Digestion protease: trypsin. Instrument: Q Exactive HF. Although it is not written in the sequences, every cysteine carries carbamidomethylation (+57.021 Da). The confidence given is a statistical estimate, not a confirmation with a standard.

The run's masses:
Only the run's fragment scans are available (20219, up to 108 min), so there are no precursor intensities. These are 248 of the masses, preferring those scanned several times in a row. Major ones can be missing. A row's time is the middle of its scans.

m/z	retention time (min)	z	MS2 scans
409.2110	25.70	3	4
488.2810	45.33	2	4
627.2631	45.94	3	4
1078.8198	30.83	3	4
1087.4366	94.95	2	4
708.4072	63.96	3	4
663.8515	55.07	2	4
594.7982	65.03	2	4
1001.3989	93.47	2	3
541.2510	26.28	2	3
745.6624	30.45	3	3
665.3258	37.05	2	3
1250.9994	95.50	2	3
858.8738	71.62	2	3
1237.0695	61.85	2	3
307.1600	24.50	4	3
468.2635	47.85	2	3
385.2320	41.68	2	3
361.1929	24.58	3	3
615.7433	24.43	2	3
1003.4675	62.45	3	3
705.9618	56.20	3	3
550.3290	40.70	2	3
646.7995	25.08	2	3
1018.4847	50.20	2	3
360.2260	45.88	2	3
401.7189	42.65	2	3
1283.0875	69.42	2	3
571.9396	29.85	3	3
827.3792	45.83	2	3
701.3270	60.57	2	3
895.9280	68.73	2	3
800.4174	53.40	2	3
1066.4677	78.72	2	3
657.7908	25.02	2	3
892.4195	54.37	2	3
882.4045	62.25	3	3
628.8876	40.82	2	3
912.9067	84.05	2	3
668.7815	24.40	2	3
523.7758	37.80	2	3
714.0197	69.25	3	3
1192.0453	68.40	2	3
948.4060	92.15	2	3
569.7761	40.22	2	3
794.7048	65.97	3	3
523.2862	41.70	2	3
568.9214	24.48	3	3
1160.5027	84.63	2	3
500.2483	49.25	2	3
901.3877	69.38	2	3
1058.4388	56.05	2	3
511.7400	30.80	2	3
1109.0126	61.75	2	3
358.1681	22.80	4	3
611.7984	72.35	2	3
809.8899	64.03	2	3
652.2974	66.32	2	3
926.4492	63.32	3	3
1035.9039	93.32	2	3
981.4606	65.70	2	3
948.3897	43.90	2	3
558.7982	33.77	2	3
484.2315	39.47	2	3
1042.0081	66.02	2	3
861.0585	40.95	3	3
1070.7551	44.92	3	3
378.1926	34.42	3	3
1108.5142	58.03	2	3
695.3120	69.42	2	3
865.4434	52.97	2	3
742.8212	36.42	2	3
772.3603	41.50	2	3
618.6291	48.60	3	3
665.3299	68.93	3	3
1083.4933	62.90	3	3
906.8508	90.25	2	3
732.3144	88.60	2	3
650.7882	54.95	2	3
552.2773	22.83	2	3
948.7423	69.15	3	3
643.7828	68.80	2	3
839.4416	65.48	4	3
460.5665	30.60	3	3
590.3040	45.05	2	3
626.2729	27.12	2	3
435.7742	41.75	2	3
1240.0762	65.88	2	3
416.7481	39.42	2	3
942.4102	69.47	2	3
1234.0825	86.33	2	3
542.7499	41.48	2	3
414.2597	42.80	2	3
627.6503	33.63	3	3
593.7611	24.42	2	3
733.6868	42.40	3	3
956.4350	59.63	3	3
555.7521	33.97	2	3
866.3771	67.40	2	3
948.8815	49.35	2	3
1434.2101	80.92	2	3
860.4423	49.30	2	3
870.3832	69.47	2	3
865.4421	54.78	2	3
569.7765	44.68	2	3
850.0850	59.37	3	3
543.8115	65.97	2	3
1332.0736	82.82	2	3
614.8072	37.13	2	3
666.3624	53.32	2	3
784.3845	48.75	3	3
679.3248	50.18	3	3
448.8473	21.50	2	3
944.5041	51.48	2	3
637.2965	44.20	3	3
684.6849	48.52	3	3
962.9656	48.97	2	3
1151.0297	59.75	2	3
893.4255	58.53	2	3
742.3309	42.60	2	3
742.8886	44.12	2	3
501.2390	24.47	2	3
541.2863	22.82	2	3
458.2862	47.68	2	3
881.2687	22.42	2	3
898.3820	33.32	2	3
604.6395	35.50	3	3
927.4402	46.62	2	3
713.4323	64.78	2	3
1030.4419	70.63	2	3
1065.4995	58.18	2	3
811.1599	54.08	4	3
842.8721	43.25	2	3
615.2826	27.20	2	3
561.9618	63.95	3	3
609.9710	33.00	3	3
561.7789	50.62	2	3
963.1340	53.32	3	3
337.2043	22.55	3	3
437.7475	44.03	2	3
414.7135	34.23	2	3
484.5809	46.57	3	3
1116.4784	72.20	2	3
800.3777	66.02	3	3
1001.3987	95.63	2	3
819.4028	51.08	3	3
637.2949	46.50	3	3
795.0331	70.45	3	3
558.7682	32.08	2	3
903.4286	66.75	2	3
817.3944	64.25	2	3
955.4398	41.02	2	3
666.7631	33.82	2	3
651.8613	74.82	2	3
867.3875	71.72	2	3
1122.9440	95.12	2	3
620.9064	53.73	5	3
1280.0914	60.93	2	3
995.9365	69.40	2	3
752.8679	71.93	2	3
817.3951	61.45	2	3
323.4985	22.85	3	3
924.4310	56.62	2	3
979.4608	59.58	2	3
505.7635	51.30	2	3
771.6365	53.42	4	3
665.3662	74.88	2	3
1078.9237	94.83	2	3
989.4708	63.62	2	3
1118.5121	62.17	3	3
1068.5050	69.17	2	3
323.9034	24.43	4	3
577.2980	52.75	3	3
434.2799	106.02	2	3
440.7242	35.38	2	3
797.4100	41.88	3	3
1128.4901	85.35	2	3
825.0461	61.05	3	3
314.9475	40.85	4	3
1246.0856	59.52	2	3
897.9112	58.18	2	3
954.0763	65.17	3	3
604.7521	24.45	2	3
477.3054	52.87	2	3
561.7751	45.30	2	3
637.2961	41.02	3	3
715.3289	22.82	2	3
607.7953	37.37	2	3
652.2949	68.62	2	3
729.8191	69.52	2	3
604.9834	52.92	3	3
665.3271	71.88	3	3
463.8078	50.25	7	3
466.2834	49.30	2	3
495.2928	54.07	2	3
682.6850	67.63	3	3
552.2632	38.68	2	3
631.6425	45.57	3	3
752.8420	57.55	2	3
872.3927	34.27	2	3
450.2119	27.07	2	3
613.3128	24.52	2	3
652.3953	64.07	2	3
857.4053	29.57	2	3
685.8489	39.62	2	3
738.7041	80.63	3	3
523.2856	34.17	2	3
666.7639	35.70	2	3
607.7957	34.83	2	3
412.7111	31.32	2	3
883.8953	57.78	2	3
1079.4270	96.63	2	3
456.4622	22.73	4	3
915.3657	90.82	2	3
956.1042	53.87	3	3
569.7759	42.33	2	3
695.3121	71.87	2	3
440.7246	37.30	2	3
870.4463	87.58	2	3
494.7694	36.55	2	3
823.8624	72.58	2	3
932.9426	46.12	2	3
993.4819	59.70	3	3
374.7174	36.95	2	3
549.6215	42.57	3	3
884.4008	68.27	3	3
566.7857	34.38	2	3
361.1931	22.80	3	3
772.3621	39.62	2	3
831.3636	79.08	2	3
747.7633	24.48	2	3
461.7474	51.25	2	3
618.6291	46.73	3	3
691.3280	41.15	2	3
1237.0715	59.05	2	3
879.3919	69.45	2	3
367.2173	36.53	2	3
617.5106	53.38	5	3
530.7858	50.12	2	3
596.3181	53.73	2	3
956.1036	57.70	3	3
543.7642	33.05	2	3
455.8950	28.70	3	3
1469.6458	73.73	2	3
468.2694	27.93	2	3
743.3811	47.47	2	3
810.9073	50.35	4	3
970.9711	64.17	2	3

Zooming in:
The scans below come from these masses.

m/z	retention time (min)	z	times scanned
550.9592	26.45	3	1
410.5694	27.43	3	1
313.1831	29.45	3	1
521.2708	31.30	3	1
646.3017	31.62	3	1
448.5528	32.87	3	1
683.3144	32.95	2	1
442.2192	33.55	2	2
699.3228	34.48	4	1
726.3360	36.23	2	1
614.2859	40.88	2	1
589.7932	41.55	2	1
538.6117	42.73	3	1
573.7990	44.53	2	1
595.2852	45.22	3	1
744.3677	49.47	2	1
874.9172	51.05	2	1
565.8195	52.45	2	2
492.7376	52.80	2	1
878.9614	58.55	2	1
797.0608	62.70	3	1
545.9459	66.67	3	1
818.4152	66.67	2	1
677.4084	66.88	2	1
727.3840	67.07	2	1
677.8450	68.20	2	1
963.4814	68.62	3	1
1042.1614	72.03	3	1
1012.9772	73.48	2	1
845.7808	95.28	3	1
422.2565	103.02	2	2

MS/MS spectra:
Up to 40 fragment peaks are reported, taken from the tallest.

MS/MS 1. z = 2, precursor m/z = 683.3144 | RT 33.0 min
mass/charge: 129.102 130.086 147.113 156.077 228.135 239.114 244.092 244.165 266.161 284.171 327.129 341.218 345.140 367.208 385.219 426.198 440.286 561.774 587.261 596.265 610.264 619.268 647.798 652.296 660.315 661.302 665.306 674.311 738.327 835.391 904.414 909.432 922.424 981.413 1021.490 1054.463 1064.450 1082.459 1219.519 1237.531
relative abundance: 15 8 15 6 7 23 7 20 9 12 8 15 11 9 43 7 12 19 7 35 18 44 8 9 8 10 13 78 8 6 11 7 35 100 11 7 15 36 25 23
What it could be: {"AGDTVSEIADTHK plus a sodium ion in place of a proton (+21.982 Da), site not determined": "strong"}
Fragment ions: y1 147.113, y2 284.171, y3 385.219, y7 835.391, y8 922.424, y9 1021.490, y10^2 561.774, y12^2 647.798, b3 244.092, b4 345.140, b10 981.413, b11 1082.459, b12 1219.519, b12^2 610.264, y1-H2O 129.102, y1-NH3 130.086, y2-H2O 266.161, y3-H2O 367.208, y8-H2O 904.414, b4-H2O 327.129, b5-H2O 426.198, b11-H2O 1064.450, a11 1054.463, p-H2O^2 674.311, internal-TH 239.114

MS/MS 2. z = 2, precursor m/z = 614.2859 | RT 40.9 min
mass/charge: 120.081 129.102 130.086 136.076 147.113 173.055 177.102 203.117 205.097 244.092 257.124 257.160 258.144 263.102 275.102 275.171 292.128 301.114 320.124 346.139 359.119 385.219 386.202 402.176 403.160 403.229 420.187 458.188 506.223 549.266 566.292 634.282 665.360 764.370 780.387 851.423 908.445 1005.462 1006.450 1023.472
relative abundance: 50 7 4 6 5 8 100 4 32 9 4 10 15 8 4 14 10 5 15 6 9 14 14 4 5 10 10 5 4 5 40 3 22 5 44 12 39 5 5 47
What it could be: {"GFDGADVYQQK": "very strong"}
Fragment ions: y1 147.113, y2 275.171, y3 403.229, y4 566.292, y5 665.360, y6 780.387, y7 851.423, y8 908.445, y9 1023.472, b2 205.097, b3 320.124, y1-H2O 129.102, y1-NH3 130.086, y2-H2O 257.160, y2-NH3 258.144, y3-H2O 385.219, y3-NH3 386.202, y4-NH3 549.266, y9-H2O 1005.462, y9-NH3 1006.450, a2 177.102, a3 292.128, internal-DG 173.055, internal-DGA 244.092, internal-QQ 257.124, internal-FD 263.102, internal-DGAD 359.119, internal-YQQ 420.187, internal-DVYQ 506.223, F immonium 120.081, Y immonium 136.076

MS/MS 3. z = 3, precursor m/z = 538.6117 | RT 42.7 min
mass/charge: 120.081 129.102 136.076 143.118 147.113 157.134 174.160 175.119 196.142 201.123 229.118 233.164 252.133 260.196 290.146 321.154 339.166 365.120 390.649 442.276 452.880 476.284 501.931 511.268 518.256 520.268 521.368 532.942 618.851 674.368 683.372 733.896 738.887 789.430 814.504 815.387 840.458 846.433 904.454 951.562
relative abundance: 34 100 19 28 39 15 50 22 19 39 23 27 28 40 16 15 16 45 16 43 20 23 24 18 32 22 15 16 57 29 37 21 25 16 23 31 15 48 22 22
What it could be: {"M[+15.9949]TEGEVHEVNIVLK": "very strong"}
Fragment ions: y1 147.113, y2 260.196, y7 814.504, y8 951.562, y8^2 476.284, y11^2 618.851, y12^2 683.372, y13^2 733.896, y1-H2O 129.102, y12-H2O^2 674.368

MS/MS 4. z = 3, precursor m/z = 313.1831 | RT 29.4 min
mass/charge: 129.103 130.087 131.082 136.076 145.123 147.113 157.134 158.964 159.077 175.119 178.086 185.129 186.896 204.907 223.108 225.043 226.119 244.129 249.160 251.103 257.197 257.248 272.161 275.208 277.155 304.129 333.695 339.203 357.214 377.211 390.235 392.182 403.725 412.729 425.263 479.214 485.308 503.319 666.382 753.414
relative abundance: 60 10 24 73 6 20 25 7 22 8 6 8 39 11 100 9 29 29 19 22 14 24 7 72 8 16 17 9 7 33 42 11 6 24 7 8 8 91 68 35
What it could be: {"SLAYIKDK": "moderate"}
Fragment ions: y1 147.113, y3 390.235, y4 503.319, y5 666.382, y5^2 333.695, b3 272.161, y1-H2O 129.103, y1-NH3 130.087, y2-H2O 244.129, y4-H2O 485.308, internal-IKD 357.214, Y immonium 136.076

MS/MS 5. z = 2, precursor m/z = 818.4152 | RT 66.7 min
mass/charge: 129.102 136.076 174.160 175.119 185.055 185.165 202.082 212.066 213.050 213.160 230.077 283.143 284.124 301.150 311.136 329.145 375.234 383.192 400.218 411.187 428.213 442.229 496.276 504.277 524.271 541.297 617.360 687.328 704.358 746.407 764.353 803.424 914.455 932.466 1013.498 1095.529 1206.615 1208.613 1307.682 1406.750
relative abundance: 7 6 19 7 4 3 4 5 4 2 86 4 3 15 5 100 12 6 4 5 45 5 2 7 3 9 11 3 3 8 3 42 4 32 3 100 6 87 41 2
What it could be: {"DNVVIYEGELESLR": "very strong"}
Fragment ions: y1 175.119, y3 375.234, y4 504.277, y5 617.360, y6 746.407, y7 803.424, y8 932.466, y9 1095.529, y10 1208.613, y11 1307.682, y12 1406.750, b2 230.077, b3 329.145, b4 428.213, b5 541.297, b6 704.358, y8-H2O 914.455, b2-H2O 212.066, b2-NH3 213.050, b3-H2O 311.136, b4-NH3 411.187, b5-NH3 524.271, b6-NH3 687.328, a2 202.082, a3 301.150, a4 400.218, internal-VI-CO 185.165, internal-VI 213.160, Y immonium 136.076

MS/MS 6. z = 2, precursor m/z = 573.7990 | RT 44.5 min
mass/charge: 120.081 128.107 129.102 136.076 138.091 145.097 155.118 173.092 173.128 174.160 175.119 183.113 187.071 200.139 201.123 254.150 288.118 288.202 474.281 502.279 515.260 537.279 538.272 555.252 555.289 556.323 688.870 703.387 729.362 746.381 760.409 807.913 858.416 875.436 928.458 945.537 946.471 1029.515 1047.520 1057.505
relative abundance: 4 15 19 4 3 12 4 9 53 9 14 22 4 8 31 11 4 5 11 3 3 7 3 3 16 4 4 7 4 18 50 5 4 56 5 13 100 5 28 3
What it could be: {"VTADGQTWLR": "very strong"}
Fragment ions: y1 175.119, y2 288.202, y3 474.281, y5 703.387, y6 760.409, y7 875.436, y8 946.471, y9 1047.520, b2 201.123, y7-NH3 858.416, y8-H2O 928.458, y9-H2O 1029.515, y9-H2O^2 515.260, b2-H2O 183.113, b3-H2O 254.150, a2 173.128, internal-TA-CO 145.097, internal-TA 173.092, internal-AD 187.071, internal-TAD 288.118

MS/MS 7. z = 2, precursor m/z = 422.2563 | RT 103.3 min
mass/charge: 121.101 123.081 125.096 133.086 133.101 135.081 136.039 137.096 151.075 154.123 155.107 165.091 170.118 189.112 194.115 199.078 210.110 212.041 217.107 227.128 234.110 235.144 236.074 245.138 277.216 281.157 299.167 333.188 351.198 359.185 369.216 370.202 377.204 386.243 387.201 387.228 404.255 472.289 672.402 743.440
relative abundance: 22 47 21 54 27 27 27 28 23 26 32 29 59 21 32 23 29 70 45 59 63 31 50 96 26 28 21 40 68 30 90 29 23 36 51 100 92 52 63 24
What it could be: no peptide assigned

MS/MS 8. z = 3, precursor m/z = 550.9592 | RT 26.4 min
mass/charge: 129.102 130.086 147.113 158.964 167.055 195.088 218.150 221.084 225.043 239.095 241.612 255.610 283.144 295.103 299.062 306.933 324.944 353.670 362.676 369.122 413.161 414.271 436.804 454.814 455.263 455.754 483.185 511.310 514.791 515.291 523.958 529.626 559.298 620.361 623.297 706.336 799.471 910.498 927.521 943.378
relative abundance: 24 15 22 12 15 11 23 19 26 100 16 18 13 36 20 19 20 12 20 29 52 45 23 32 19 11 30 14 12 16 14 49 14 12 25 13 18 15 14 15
What it could be: {"HGM[+15.9949]APLTQEQKPVAK": "very strong"}
Fragment ions: y1 147.113, y2 218.150, y4 414.271, y7 799.471, y8 927.521, y9^2 514.791, b2 195.088, b4 413.161, b5^2 255.610, b6 623.297, b7^2 362.676, y1-H2O 129.102, y1-NH3 130.086, y8-NH3 910.498, y8-H2O^2 455.263, y8-NH3^2 455.754, b6-CH4SO 559.298, b7-H2O 706.336, b7-H2O^2 353.670, p-CH4SO^3 529.626

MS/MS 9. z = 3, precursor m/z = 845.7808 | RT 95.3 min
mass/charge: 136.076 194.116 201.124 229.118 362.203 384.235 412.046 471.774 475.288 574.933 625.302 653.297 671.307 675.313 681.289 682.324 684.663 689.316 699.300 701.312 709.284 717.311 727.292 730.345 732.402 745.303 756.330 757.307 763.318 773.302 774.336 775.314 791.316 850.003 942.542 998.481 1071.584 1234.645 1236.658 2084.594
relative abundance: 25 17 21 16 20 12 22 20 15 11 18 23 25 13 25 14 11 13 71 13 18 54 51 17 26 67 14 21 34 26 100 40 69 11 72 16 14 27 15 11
What it could be: {"DLSADQVSSLVIAYEPIWAIGTGK picked at isotope +2": "strong"}
Fragment ions: y4 362.203, y5 475.288, y7 732.402, y9 942.542, y9^2 471.774, y10 1071.584, y11 1234.645, b2 229.118, b10-H2O 998.481, a2 201.124, Y immonium 136.076

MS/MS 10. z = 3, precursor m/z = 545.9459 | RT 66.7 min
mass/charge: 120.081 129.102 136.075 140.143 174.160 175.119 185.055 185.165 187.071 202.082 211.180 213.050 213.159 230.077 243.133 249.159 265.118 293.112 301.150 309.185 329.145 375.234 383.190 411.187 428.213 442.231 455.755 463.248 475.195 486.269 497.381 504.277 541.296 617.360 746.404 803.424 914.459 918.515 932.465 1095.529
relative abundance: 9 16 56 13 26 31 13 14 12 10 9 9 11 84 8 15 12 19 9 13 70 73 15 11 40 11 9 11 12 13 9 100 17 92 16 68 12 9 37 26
The same neutral mass as scan 5, in a different charge state and at about the same time. The peaks in common include scan 5's y1, y3, y4, y5, y6, y7, y8 and y9.
What it could be: {"DNVVIYEGELESLR": "very strong"}
Fragment ions: y1 175.119, y3 375.234, y4 504.277, y5 617.360, y5^2 309.185, y6 746.404, y7 803.424, y8 932.465, y9 1095.529, b2 230.077, b3 329.145, b4 428.213, b5 541.296, y4-H2O 486.269, y8-H2O 914.459, b2-NH3 213.050, b4-NH3 411.187, a2 202.082, a3 301.150, internal-VI-CO 185.165, internal-EG 187.071, internal-VI 213.159, internal-EL 243.133, internal-YE-CO 265.118, internal-YE 293.112, Y immonium 136.075

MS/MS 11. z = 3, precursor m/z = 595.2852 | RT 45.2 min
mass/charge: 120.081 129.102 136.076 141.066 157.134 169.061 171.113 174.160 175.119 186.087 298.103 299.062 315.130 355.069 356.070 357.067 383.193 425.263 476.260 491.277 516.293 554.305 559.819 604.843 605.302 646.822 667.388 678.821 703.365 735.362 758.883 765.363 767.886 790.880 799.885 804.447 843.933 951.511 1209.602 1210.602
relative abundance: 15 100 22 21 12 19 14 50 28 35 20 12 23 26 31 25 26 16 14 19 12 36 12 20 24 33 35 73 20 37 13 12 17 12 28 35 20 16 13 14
What it could be: {"ANELM[+15.9949]EEFHIEHLR": "very strong"}
Fragment ions: y1 175.119, y3 425.263, y4 554.305, y5 667.388, y6 804.447, y7 951.511, y7^2 476.260, y9 1209.602, y9^2 605.302, y10^2 678.821, y11^2 735.362, y12^2 799.885, b2 186.087, b3 315.130, y10-CH4SO^2 646.822, y11-CH4SO^2 703.365, y12-CH4SO^2 767.886, y12-H2O^2 790.880, b2-NH3 169.061, b3-NH3 298.103, F immonium 120.081, y9 iso1 1210.602

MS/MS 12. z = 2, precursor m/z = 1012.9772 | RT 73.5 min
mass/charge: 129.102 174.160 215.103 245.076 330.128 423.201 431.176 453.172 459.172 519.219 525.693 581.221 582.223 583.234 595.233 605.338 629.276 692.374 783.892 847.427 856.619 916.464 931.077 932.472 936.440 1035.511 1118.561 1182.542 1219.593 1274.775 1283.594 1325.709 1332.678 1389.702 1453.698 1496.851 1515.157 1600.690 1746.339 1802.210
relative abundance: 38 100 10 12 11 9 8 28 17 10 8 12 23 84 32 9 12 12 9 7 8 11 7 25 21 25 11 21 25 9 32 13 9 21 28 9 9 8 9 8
What it could be: {"DVDELGLTM[+15.9949]VDESGLM[+15.9949]LR": "very strong"}
Fragment ions: y5 605.338, y6 692.374, y8 936.440, y9 1035.511, y10 1182.542, y11 1283.594, y13 1453.698, y14^2 783.892, b2 215.103, b3 330.128, b4 459.172, b6 629.276, y11-CH4SO 1219.593, y12-CH4SO 1332.678, y13-CH4SO 1389.702, a4 431.176

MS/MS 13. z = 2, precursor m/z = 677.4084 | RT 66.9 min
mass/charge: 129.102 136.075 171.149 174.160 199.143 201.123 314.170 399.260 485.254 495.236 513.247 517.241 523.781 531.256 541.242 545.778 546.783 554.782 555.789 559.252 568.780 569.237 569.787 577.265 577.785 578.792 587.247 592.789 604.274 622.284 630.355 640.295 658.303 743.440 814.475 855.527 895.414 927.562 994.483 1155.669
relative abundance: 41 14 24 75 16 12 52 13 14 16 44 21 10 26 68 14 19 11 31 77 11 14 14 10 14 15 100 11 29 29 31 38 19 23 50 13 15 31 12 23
What it could be: {"VVDILALGQNIAK": "very strong"}
Fragment ions: y6 630.355, y7 743.440, y8 814.475, y9 927.562, y11 1155.669, b2 199.143, b3 314.170, y1-H2O 129.102, y2-NH3 201.123, a2 171.149

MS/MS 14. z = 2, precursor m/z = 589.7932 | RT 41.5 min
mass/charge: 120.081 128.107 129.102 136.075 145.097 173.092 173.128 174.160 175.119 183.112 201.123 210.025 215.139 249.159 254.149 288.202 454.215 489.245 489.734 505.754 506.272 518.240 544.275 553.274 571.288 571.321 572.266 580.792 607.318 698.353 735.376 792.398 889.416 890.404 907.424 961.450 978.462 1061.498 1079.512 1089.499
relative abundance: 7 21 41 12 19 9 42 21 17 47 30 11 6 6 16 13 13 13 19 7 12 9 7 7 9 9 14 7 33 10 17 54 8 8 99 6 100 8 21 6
Relative to scan 6, this peptide measures about 31.99 Da heavier. Recurring here: scan 6's b2, y1 and y2. Shifted by that mass: scan 6's y3 to 506.272, y5 to 735.376, y6 to 792.398, y7 to 907.424, y8 to 978.462.
What it could be: {"VTADGQTW[+31.9898]LR": "strong"}
Fragment ions: y1 175.119, y2 288.202, y3 506.272, y4 607.318, y5 735.376, y6 792.398, y7 907.424, y7^2 454.215, y8 978.462, y8^2 489.734, y9 1079.512, b2 201.123, b6 572.266, y3-NH3 489.245, y7-H2O 889.416, y7-NH3 890.404, y9-H2O 1061.498, b2-H2O 183.112, b3-H2O 254.149, a2 173.128, a6 544.275, p-H2O^2 580.792, internal-TA-CO 145.097, internal-TA 173.092

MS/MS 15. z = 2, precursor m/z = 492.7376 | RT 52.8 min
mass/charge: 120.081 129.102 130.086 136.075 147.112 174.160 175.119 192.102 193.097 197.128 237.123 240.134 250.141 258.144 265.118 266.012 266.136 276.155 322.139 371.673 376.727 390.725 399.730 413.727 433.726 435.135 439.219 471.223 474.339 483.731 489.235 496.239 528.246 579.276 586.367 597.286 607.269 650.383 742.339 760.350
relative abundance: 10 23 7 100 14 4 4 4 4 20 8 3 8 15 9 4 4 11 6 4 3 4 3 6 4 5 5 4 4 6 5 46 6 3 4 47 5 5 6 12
What it could be: {"[-17.0265]-QLYTGYEK": "very strong"}
Fragment ions: y1 147.112, y2 276.155, y3 439.219, y4 496.239, y5 597.286, y6 760.350, b4 489.235, y1-H2O 129.102, y1-NH3 130.086, y2-H2O 258.144, y5-H2O 579.276, y6-H2O 742.339, y6-H2O^2 371.673, b4-H2O 471.223, b5-H2O 528.246, a2 197.128, p-H2O^2 483.731, internal-YT-CO 237.123, internal-YT 265.118, internal-YTG 322.139, Y immonium 136.075

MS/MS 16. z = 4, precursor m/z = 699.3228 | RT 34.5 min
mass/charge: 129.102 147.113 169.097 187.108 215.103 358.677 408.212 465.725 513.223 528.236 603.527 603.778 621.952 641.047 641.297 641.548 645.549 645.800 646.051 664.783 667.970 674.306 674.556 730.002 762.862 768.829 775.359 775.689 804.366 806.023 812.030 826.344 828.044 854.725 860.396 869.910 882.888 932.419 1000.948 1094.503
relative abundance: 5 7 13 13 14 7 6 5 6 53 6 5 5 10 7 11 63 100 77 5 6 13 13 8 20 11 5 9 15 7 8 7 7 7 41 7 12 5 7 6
What it could be: {"VDPASHSVHVIDHATGDERDETYDK picked at isotope +1": "very strong"}
Fragment ions: y1 147.113, y8^2 528.236, y11^2 664.783, y13^2 768.829, y14^2 826.344, y15^2 882.888, y16^2 932.419, y16^3 621.952, y17^2 1000.948, y20^3 775.359, y21^3 804.366, y22^3 828.044, y23^3 860.396, y23^4 645.549, y24^4 674.306, b2 215.103, b9^2 465.725, b17^2 869.910, y1-H2O 129.102, a2 187.108, y23^4 iso1 645.800, y23^4 iso2 646.051, y24^4 iso1 674.556, y20^3 iso1 775.689

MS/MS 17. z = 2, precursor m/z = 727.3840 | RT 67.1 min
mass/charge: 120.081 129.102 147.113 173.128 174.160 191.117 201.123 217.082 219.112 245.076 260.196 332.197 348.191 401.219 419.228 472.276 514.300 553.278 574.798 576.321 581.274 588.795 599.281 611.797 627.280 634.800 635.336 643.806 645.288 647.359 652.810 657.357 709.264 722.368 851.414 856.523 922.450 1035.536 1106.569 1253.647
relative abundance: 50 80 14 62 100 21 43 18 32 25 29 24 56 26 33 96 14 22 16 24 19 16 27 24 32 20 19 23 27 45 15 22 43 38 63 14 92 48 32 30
What it could be: {"SIFALAESYPDLK": "very strong"}
Fragment ions: y1 147.113, y2 260.196, y4 472.276, y5 635.336, y6 722.368, y7 851.414, y8 922.450, y9 1035.536, y10 1106.569, y11 1253.647, b2 201.123, b3 348.191, b4 419.228, y1-H2O 129.102, b4-H2O 401.219, b5-H2O 514.300, a2 173.128, internal-FA-CO 191.117, internal-ES 217.082, internal-FA 219.112, internal-IFA 332.197, F immonium 120.081

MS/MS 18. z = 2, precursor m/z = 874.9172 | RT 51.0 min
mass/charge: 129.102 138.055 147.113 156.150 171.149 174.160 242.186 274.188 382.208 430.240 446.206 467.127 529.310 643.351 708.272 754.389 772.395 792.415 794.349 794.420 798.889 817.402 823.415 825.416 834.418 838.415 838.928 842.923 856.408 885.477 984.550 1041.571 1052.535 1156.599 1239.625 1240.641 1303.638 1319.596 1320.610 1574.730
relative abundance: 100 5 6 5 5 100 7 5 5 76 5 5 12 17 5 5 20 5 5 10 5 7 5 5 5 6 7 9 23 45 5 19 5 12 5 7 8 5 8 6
What it could be: {"AGLGM[+15.9949]M[+15.9949]DGVLENVPSAR": "very strong"}
Fragment ions: y4 430.240, y5 529.310, y6 643.351, y7 772.395, y8 885.477, y9 984.550, y10 1041.571, y11 1156.599, y12 1303.638, b5 446.206, b7 708.272, b13 1319.596, b16 1574.730, y7-H2O 754.389, b5-CH4SO 382.208, p-CH4SO^2 842.923, internal-GM[+15.9949]M[+15.9949]D 467.127, b13 iso1 1320.610

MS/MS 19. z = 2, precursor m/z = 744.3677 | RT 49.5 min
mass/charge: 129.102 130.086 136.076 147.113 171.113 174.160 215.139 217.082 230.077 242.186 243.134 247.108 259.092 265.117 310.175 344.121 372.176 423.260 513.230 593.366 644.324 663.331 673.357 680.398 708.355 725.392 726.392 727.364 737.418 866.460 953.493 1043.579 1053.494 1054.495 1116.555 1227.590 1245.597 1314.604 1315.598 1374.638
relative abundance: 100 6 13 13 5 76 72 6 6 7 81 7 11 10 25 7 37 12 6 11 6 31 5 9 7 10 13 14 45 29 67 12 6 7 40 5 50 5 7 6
What it could be: {"LEEYSEGSGLIYK": "very strong"}
Fragment ions: y1 147.113, y2 310.175, y3 423.260, y5 593.366, y6 680.398, y7 737.418, y8 866.460, y9 953.493, y10 1116.555, y11 1245.597, y12 1374.638, b2 243.134, b3 372.176, y1-H2O 129.102, y1-NH3 130.086, y11-H2O 1227.590, a2 215.139, internal-GL 171.113, internal-SE 217.082, internal-EE 259.092, Y immonium 136.076

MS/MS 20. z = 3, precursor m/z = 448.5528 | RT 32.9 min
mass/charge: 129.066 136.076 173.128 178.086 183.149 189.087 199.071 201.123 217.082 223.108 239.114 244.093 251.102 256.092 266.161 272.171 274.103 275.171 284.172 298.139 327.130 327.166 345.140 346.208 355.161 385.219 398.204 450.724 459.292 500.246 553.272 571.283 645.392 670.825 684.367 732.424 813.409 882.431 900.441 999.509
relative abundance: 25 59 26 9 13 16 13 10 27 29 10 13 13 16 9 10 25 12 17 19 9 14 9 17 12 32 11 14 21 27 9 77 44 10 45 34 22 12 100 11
Compared with scan 1, this peptide measures about 21.98 Da lighter. The peaks in common include scan 1's b3, b4, y2 and y3. Shifted by that mass: scan 1's y7 to 813.409, y8 to 900.441, y9 to 999.509.
What it could be: {"AGDTVSEIADTHK": "very strong"}
Fragment ions: y2 284.172, y3 385.219, y4 500.246, y5 571.283, y6 684.367, y7 813.409, y8 900.441, y8^2 450.724, y9 999.509, b2 129.066, b3 244.093, b4 345.140, y2-H2O 266.161, y5-H2O 553.272, y7-H2O^2 398.204, y8-H2O 882.431, b4-H2O 327.130, internal-TV-CO 173.128, internal-DT-CO 189.087, internal-DT-H2O 199.071, internal-TV 201.123, internal-DT 217.082, internal-TH 239.114, internal-GDT-H2O 256.092, internal-GDT 274.103

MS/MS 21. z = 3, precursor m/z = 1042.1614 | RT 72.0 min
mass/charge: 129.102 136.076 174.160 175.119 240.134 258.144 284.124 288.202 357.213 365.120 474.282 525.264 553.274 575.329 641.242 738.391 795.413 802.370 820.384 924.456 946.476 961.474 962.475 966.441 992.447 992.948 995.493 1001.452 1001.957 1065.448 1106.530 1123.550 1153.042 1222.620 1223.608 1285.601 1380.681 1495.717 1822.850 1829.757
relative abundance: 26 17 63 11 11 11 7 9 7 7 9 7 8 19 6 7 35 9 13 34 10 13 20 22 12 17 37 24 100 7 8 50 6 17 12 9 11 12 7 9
What it could be: {"ASVVGEYNPGETVYYN[+0.9840]GTVQAEGYTWLR": "strong"}
Fragment ions: y1 175.119, y2 288.202, y3 474.282, y4 575.329, y5 738.391, y6 795.413, y7 924.456, y8 995.493, y9 1123.550, y10 1222.620, y12 1380.681, y13 1495.717, y20^2 1153.042, b3 258.144, b4 357.213, b8 820.384, y9-NH3 1106.530, y9-H2O^2 553.274, b3-H2O 240.134, b6-H2O 525.264, b8-H2O 802.370, b13-H2O 1285.601, internal-PGE 284.124, Y immonium 136.076

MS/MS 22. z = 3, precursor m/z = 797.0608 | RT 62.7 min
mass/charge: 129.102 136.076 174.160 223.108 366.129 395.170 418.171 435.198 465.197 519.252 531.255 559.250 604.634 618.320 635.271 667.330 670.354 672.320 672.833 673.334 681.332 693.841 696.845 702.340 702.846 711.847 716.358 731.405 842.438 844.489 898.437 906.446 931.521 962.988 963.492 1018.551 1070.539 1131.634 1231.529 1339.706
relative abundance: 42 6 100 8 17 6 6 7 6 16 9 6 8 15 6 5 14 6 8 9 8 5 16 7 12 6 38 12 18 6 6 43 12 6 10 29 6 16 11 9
What it could be: {"SYDVLPPLLSADDEGSAVNDRR": "weak"}
Fragment ions: y17^2 906.446, y18^2 962.988, b3 366.129, b4 465.197, a2 223.108, Y immonium 136.076, y18^2 iso1 963.492

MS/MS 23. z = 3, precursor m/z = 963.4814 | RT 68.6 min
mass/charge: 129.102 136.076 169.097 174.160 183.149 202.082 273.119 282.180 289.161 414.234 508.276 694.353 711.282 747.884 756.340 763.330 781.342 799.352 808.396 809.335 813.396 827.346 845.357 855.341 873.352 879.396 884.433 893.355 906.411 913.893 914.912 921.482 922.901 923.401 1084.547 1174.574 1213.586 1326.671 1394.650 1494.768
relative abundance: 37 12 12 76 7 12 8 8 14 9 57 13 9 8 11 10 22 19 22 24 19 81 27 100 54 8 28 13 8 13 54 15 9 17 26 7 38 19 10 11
What it could be: {"SNASTM[+15.9949]KPILDYGPAIEYLNWPTYK": "strong"}
Fragment ions: y4 508.276, y5 694.353, y6 808.396, y7 921.482, y8 1084.547, y9 1213.586, y10 1326.671, y12 1494.768, y12^2 747.884, b2 202.082, b3 273.119, b11 1174.574, b13 1394.650, y1-H2O 129.102, internal-PAI 282.180, Y immonium 136.076

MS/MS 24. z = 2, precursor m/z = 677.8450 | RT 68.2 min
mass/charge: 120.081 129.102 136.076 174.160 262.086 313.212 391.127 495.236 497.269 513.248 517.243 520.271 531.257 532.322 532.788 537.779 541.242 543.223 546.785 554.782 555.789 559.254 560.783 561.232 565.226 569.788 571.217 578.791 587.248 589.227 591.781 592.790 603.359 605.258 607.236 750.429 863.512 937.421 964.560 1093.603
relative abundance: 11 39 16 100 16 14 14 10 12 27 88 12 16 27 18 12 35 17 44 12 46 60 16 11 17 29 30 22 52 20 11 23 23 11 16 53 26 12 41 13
What it could be: {"M[+15.9949]NETLFAPLFR": "very strong"}
Fragment ions: y4 532.322, y5 603.359, y6 750.429, y7 863.512, y8 964.560, y9 1093.603, b2 262.086, b3 391.127, b5 605.258, b5-H2O 587.248, F immonium 120.081

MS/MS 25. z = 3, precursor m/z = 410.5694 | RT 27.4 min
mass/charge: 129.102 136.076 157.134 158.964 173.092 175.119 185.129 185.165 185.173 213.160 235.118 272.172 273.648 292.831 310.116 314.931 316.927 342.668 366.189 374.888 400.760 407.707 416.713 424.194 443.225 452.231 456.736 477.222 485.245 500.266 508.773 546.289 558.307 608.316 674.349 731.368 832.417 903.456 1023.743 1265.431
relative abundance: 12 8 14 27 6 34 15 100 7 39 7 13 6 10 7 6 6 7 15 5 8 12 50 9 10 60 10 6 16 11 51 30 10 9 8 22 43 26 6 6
What it could be: {"IVIATGQHPHR picked at isotope +1": "very strong"}
Fragment ions: y1 175.119, y4 546.289, y4^2 273.648, y5 674.349, y6 731.368, y6^2 366.189, y7 832.417, y7^2 416.713, y8 903.456, y8^2 452.231, y9^2 508.773, y10^2 558.307, b2 213.160, y7-H2O^2 407.707, y8-H2O^2 443.225, a2 185.165, internal-IA-CO 157.134, internal-AT 173.092, internal-IA 185.129, internal-HP 235.118, internal-TGQH 424.194

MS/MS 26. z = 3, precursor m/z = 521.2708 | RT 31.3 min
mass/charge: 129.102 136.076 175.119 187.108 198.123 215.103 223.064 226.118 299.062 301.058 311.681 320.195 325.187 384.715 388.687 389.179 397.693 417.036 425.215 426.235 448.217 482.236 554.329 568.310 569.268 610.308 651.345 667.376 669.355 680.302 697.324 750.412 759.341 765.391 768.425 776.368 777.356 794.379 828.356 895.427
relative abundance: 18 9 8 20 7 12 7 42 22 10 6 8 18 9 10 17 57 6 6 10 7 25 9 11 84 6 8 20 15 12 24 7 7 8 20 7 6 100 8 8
What it could be: {"VDKPQVTPQSGSYR": "very strong"}
Fragment ions: y1 175.119, y3 425.215, y4 482.236, y5 569.268, y6 697.324, y7 794.379, y7^2 397.693, y8 895.427, y8^2 448.217, y11^2 610.308, b2 215.103, b5 568.310, b6 667.376, b7 768.425, b7^2 384.715, y6-NH3 680.302, y7-H2O 776.368, y7-NH3 777.356, y7-H2O^2 388.687, y7-NH3^2 389.179, b3-H2O 325.187, b7-H2O 750.412, a2 187.108, internal-PQ-CO 198.123, internal-PQ 226.118, internal-PQVT 426.235, internal-PQVTPQ 651.345, Y immonium 136.076

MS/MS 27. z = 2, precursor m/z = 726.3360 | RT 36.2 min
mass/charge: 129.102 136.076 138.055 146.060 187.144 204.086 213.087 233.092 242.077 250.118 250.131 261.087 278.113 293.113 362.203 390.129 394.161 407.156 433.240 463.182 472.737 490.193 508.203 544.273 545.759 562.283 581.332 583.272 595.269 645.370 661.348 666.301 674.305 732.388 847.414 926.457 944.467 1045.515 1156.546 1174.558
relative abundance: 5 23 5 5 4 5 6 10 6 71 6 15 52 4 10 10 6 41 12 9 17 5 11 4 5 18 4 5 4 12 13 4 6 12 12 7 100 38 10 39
What it could be: {"NYETPDAVEASQK": "very strong"}
Fragment ions: y3 362.203, y4 433.240, y5 562.283, y6 661.348, y7 732.388, y8 847.414, y9 944.467, y9^2 472.737, y10 1045.515, y11 1174.558, b2 278.113, b3 407.156, b4 508.203, y1-H2O 129.102, y5-H2O 544.273, y9-H2O 926.457, y11-H2O 1156.546, b2-NH3 261.087, b3-NH3 390.129, b4-H2O 490.193, a2 250.118, internal-PD 213.087, internal-YE 293.113, internal-YET 394.161, internal-PDAVEA 583.272, Y immonium 136.076

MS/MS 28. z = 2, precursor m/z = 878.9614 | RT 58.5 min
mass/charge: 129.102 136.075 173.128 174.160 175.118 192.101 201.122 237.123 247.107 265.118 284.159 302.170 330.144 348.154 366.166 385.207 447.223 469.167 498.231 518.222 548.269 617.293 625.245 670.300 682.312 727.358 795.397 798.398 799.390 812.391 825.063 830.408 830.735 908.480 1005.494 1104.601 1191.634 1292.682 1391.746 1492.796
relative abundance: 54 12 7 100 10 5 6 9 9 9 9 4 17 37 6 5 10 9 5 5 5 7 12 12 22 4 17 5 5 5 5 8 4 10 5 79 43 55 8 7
What it could be: {"YTTVTSPVIIGYTADR": "very strong"}
Fragment ions: y1 175.118, y6 682.312, y7 795.397, y8 908.480, y10 1104.601, y11 1191.634, y12 1292.682, y13 1391.746, y14 1492.796, b2 265.118, b3 366.166, b2-H2O 247.107, b3-H2O 348.154, b4-H2O 447.223, b5-H2O 548.269, a2 237.123, internal-TV-CO 173.128, internal-TV 201.122, internal-SPV 284.159, internal-TTV 302.170, internal-VTSP 385.207, Y immonium 136.075

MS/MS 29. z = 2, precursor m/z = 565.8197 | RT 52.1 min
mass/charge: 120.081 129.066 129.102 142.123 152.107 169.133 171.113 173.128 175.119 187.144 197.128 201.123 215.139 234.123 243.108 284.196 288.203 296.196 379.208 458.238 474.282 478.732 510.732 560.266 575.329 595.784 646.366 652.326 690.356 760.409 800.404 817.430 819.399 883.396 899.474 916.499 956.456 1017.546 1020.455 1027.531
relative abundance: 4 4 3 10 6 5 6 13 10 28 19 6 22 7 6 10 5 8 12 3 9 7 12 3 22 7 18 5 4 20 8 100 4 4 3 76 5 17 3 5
What it could be: {"LTVGNATWLR": "very strong"}
Fragment ions: y1 175.119, y2 288.203, y3 474.282, y4 575.329, y5 646.366, y6 760.409, y7 817.430, y8 916.499, y9 1017.546, b2 215.139, y7-NH3 800.404, y8-NH3 899.474, b2-H2O 197.128, b3-H2O 296.196, a2 187.144, internal-TV-CO 173.128, internal-TV 201.123, internal-GNA 243.108

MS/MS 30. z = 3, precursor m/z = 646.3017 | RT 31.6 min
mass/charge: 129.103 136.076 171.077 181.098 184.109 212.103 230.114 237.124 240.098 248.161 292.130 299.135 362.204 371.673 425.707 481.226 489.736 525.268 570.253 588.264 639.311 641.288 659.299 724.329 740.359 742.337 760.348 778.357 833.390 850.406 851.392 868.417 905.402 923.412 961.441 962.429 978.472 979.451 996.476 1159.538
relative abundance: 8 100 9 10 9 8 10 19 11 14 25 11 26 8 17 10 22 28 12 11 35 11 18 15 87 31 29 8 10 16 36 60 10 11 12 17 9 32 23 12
What it could be: {"AGTSSTTATYQQTNYNTK": "very strong"}
Fragment ions: y2 248.161, y3 362.204, y4 525.268, y5 639.311, y6 740.359, y7 868.417, y8 996.476, y9 1159.538, b3 230.114, b9 778.357, y1-H2O 129.103, y7-H2O 850.406, y7-NH3 851.392, y7-H2O^2 425.707, y8-H2O 978.472, y8-NH3 979.451, y8-H2O^2 489.736, b3-H2O 212.103, b4-H2O 299.135, b7-H2O 588.264, b8-H2O 659.299, b9-H2O 760.348, b10-H2O 923.412, internal-YQ 292.130, Y immonium 136.076

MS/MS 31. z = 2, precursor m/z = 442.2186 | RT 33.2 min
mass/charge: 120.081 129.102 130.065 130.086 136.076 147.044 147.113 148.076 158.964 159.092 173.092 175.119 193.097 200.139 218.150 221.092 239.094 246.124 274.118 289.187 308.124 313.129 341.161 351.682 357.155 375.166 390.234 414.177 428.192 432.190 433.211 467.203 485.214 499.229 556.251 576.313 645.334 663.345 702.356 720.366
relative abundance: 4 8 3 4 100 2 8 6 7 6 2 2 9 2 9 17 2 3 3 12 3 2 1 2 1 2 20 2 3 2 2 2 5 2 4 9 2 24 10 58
What it could be: {"YGSWTAAK": "very strong"}
Fragment ions: y1 147.113, y2 218.150, y3 289.187, y4 390.234, y5 576.313, y6 663.345, y7 720.366, b2 221.092, b3 308.124, y1-H2O 129.102, y1-NH3 130.086, y2-H2O 200.139, y6-H2O 645.334, y7-H2O 702.356, y7-H2O^2 351.682, a2 193.097, p-H2O^2 433.211, internal-TA 173.092, internal-SW-CO 246.124, internal-SW 274.118, internal-SWT-H2O 357.155, internal-SWT 375.166, internal-GSWT 432.190, Y immonium 136.076, W immonium 159.092

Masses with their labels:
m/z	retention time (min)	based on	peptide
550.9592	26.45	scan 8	HGM[+15.9949]APLTQEQKPVAK
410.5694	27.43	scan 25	IVIATGQHPHR picked at isotope +1
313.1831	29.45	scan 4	SLAYIKDK (uncertain)
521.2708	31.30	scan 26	VDKPQVTPQSGSYR
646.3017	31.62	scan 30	AGTSSTTATYQQTNYNTK
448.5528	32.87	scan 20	AGDTVSEIADTHK
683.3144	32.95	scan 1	AGDTVSEIADTHK with a sodium ion in place of a proton (+21.982 Da) (unlocalised)
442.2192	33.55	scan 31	YGSWTAAK
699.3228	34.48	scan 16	VDPASHSVHVIDHATGDERDETYDK picked at isotope +1
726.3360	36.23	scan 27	NYETPDAVEASQK
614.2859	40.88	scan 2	GFDGADVYQQK
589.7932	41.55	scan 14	VTADGQTW[+31.9898]LR
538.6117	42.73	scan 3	M[+15.9949]TEGEVHEVNIVLK
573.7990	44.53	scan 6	VTADGQTWLR
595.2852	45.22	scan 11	ANELM[+15.9949]EEFHIEHLR
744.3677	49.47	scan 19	LEEYSEGSGLIYK
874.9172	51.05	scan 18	AGLGM[+15.9949]M[+15.9949]DGVLENVPSAR
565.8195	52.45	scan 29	LTVGNATWLR
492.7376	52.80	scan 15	[-17.0265]-QLYTGYEK
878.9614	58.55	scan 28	YTTVTSPVIIGYTADR
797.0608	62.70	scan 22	SYDVLPPLLSADDEGSAVNDRR (uncertain)
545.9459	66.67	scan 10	DNVVIYEGELESLR
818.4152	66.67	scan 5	DNVVIYEGELESLR
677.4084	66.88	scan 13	VVDILALGQNIAK
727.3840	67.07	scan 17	SIFALAESYPDLK
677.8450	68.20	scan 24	M[+15.9949]NETLFAPLFR
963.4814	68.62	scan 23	SNASTM[+15.9949]KPILDYGPAIEYLNWPTYK
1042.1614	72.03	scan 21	ASVVGEYNPGETVYYN[+0.9840]GTVQAEGYTWLR
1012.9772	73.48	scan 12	DVDELGLTM[+15.9949]VDESGLM[+15.9949]LR
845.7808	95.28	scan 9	DLSADQVSSLVIAYEPIWAIGTGK picked at isotope +2
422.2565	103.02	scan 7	unknown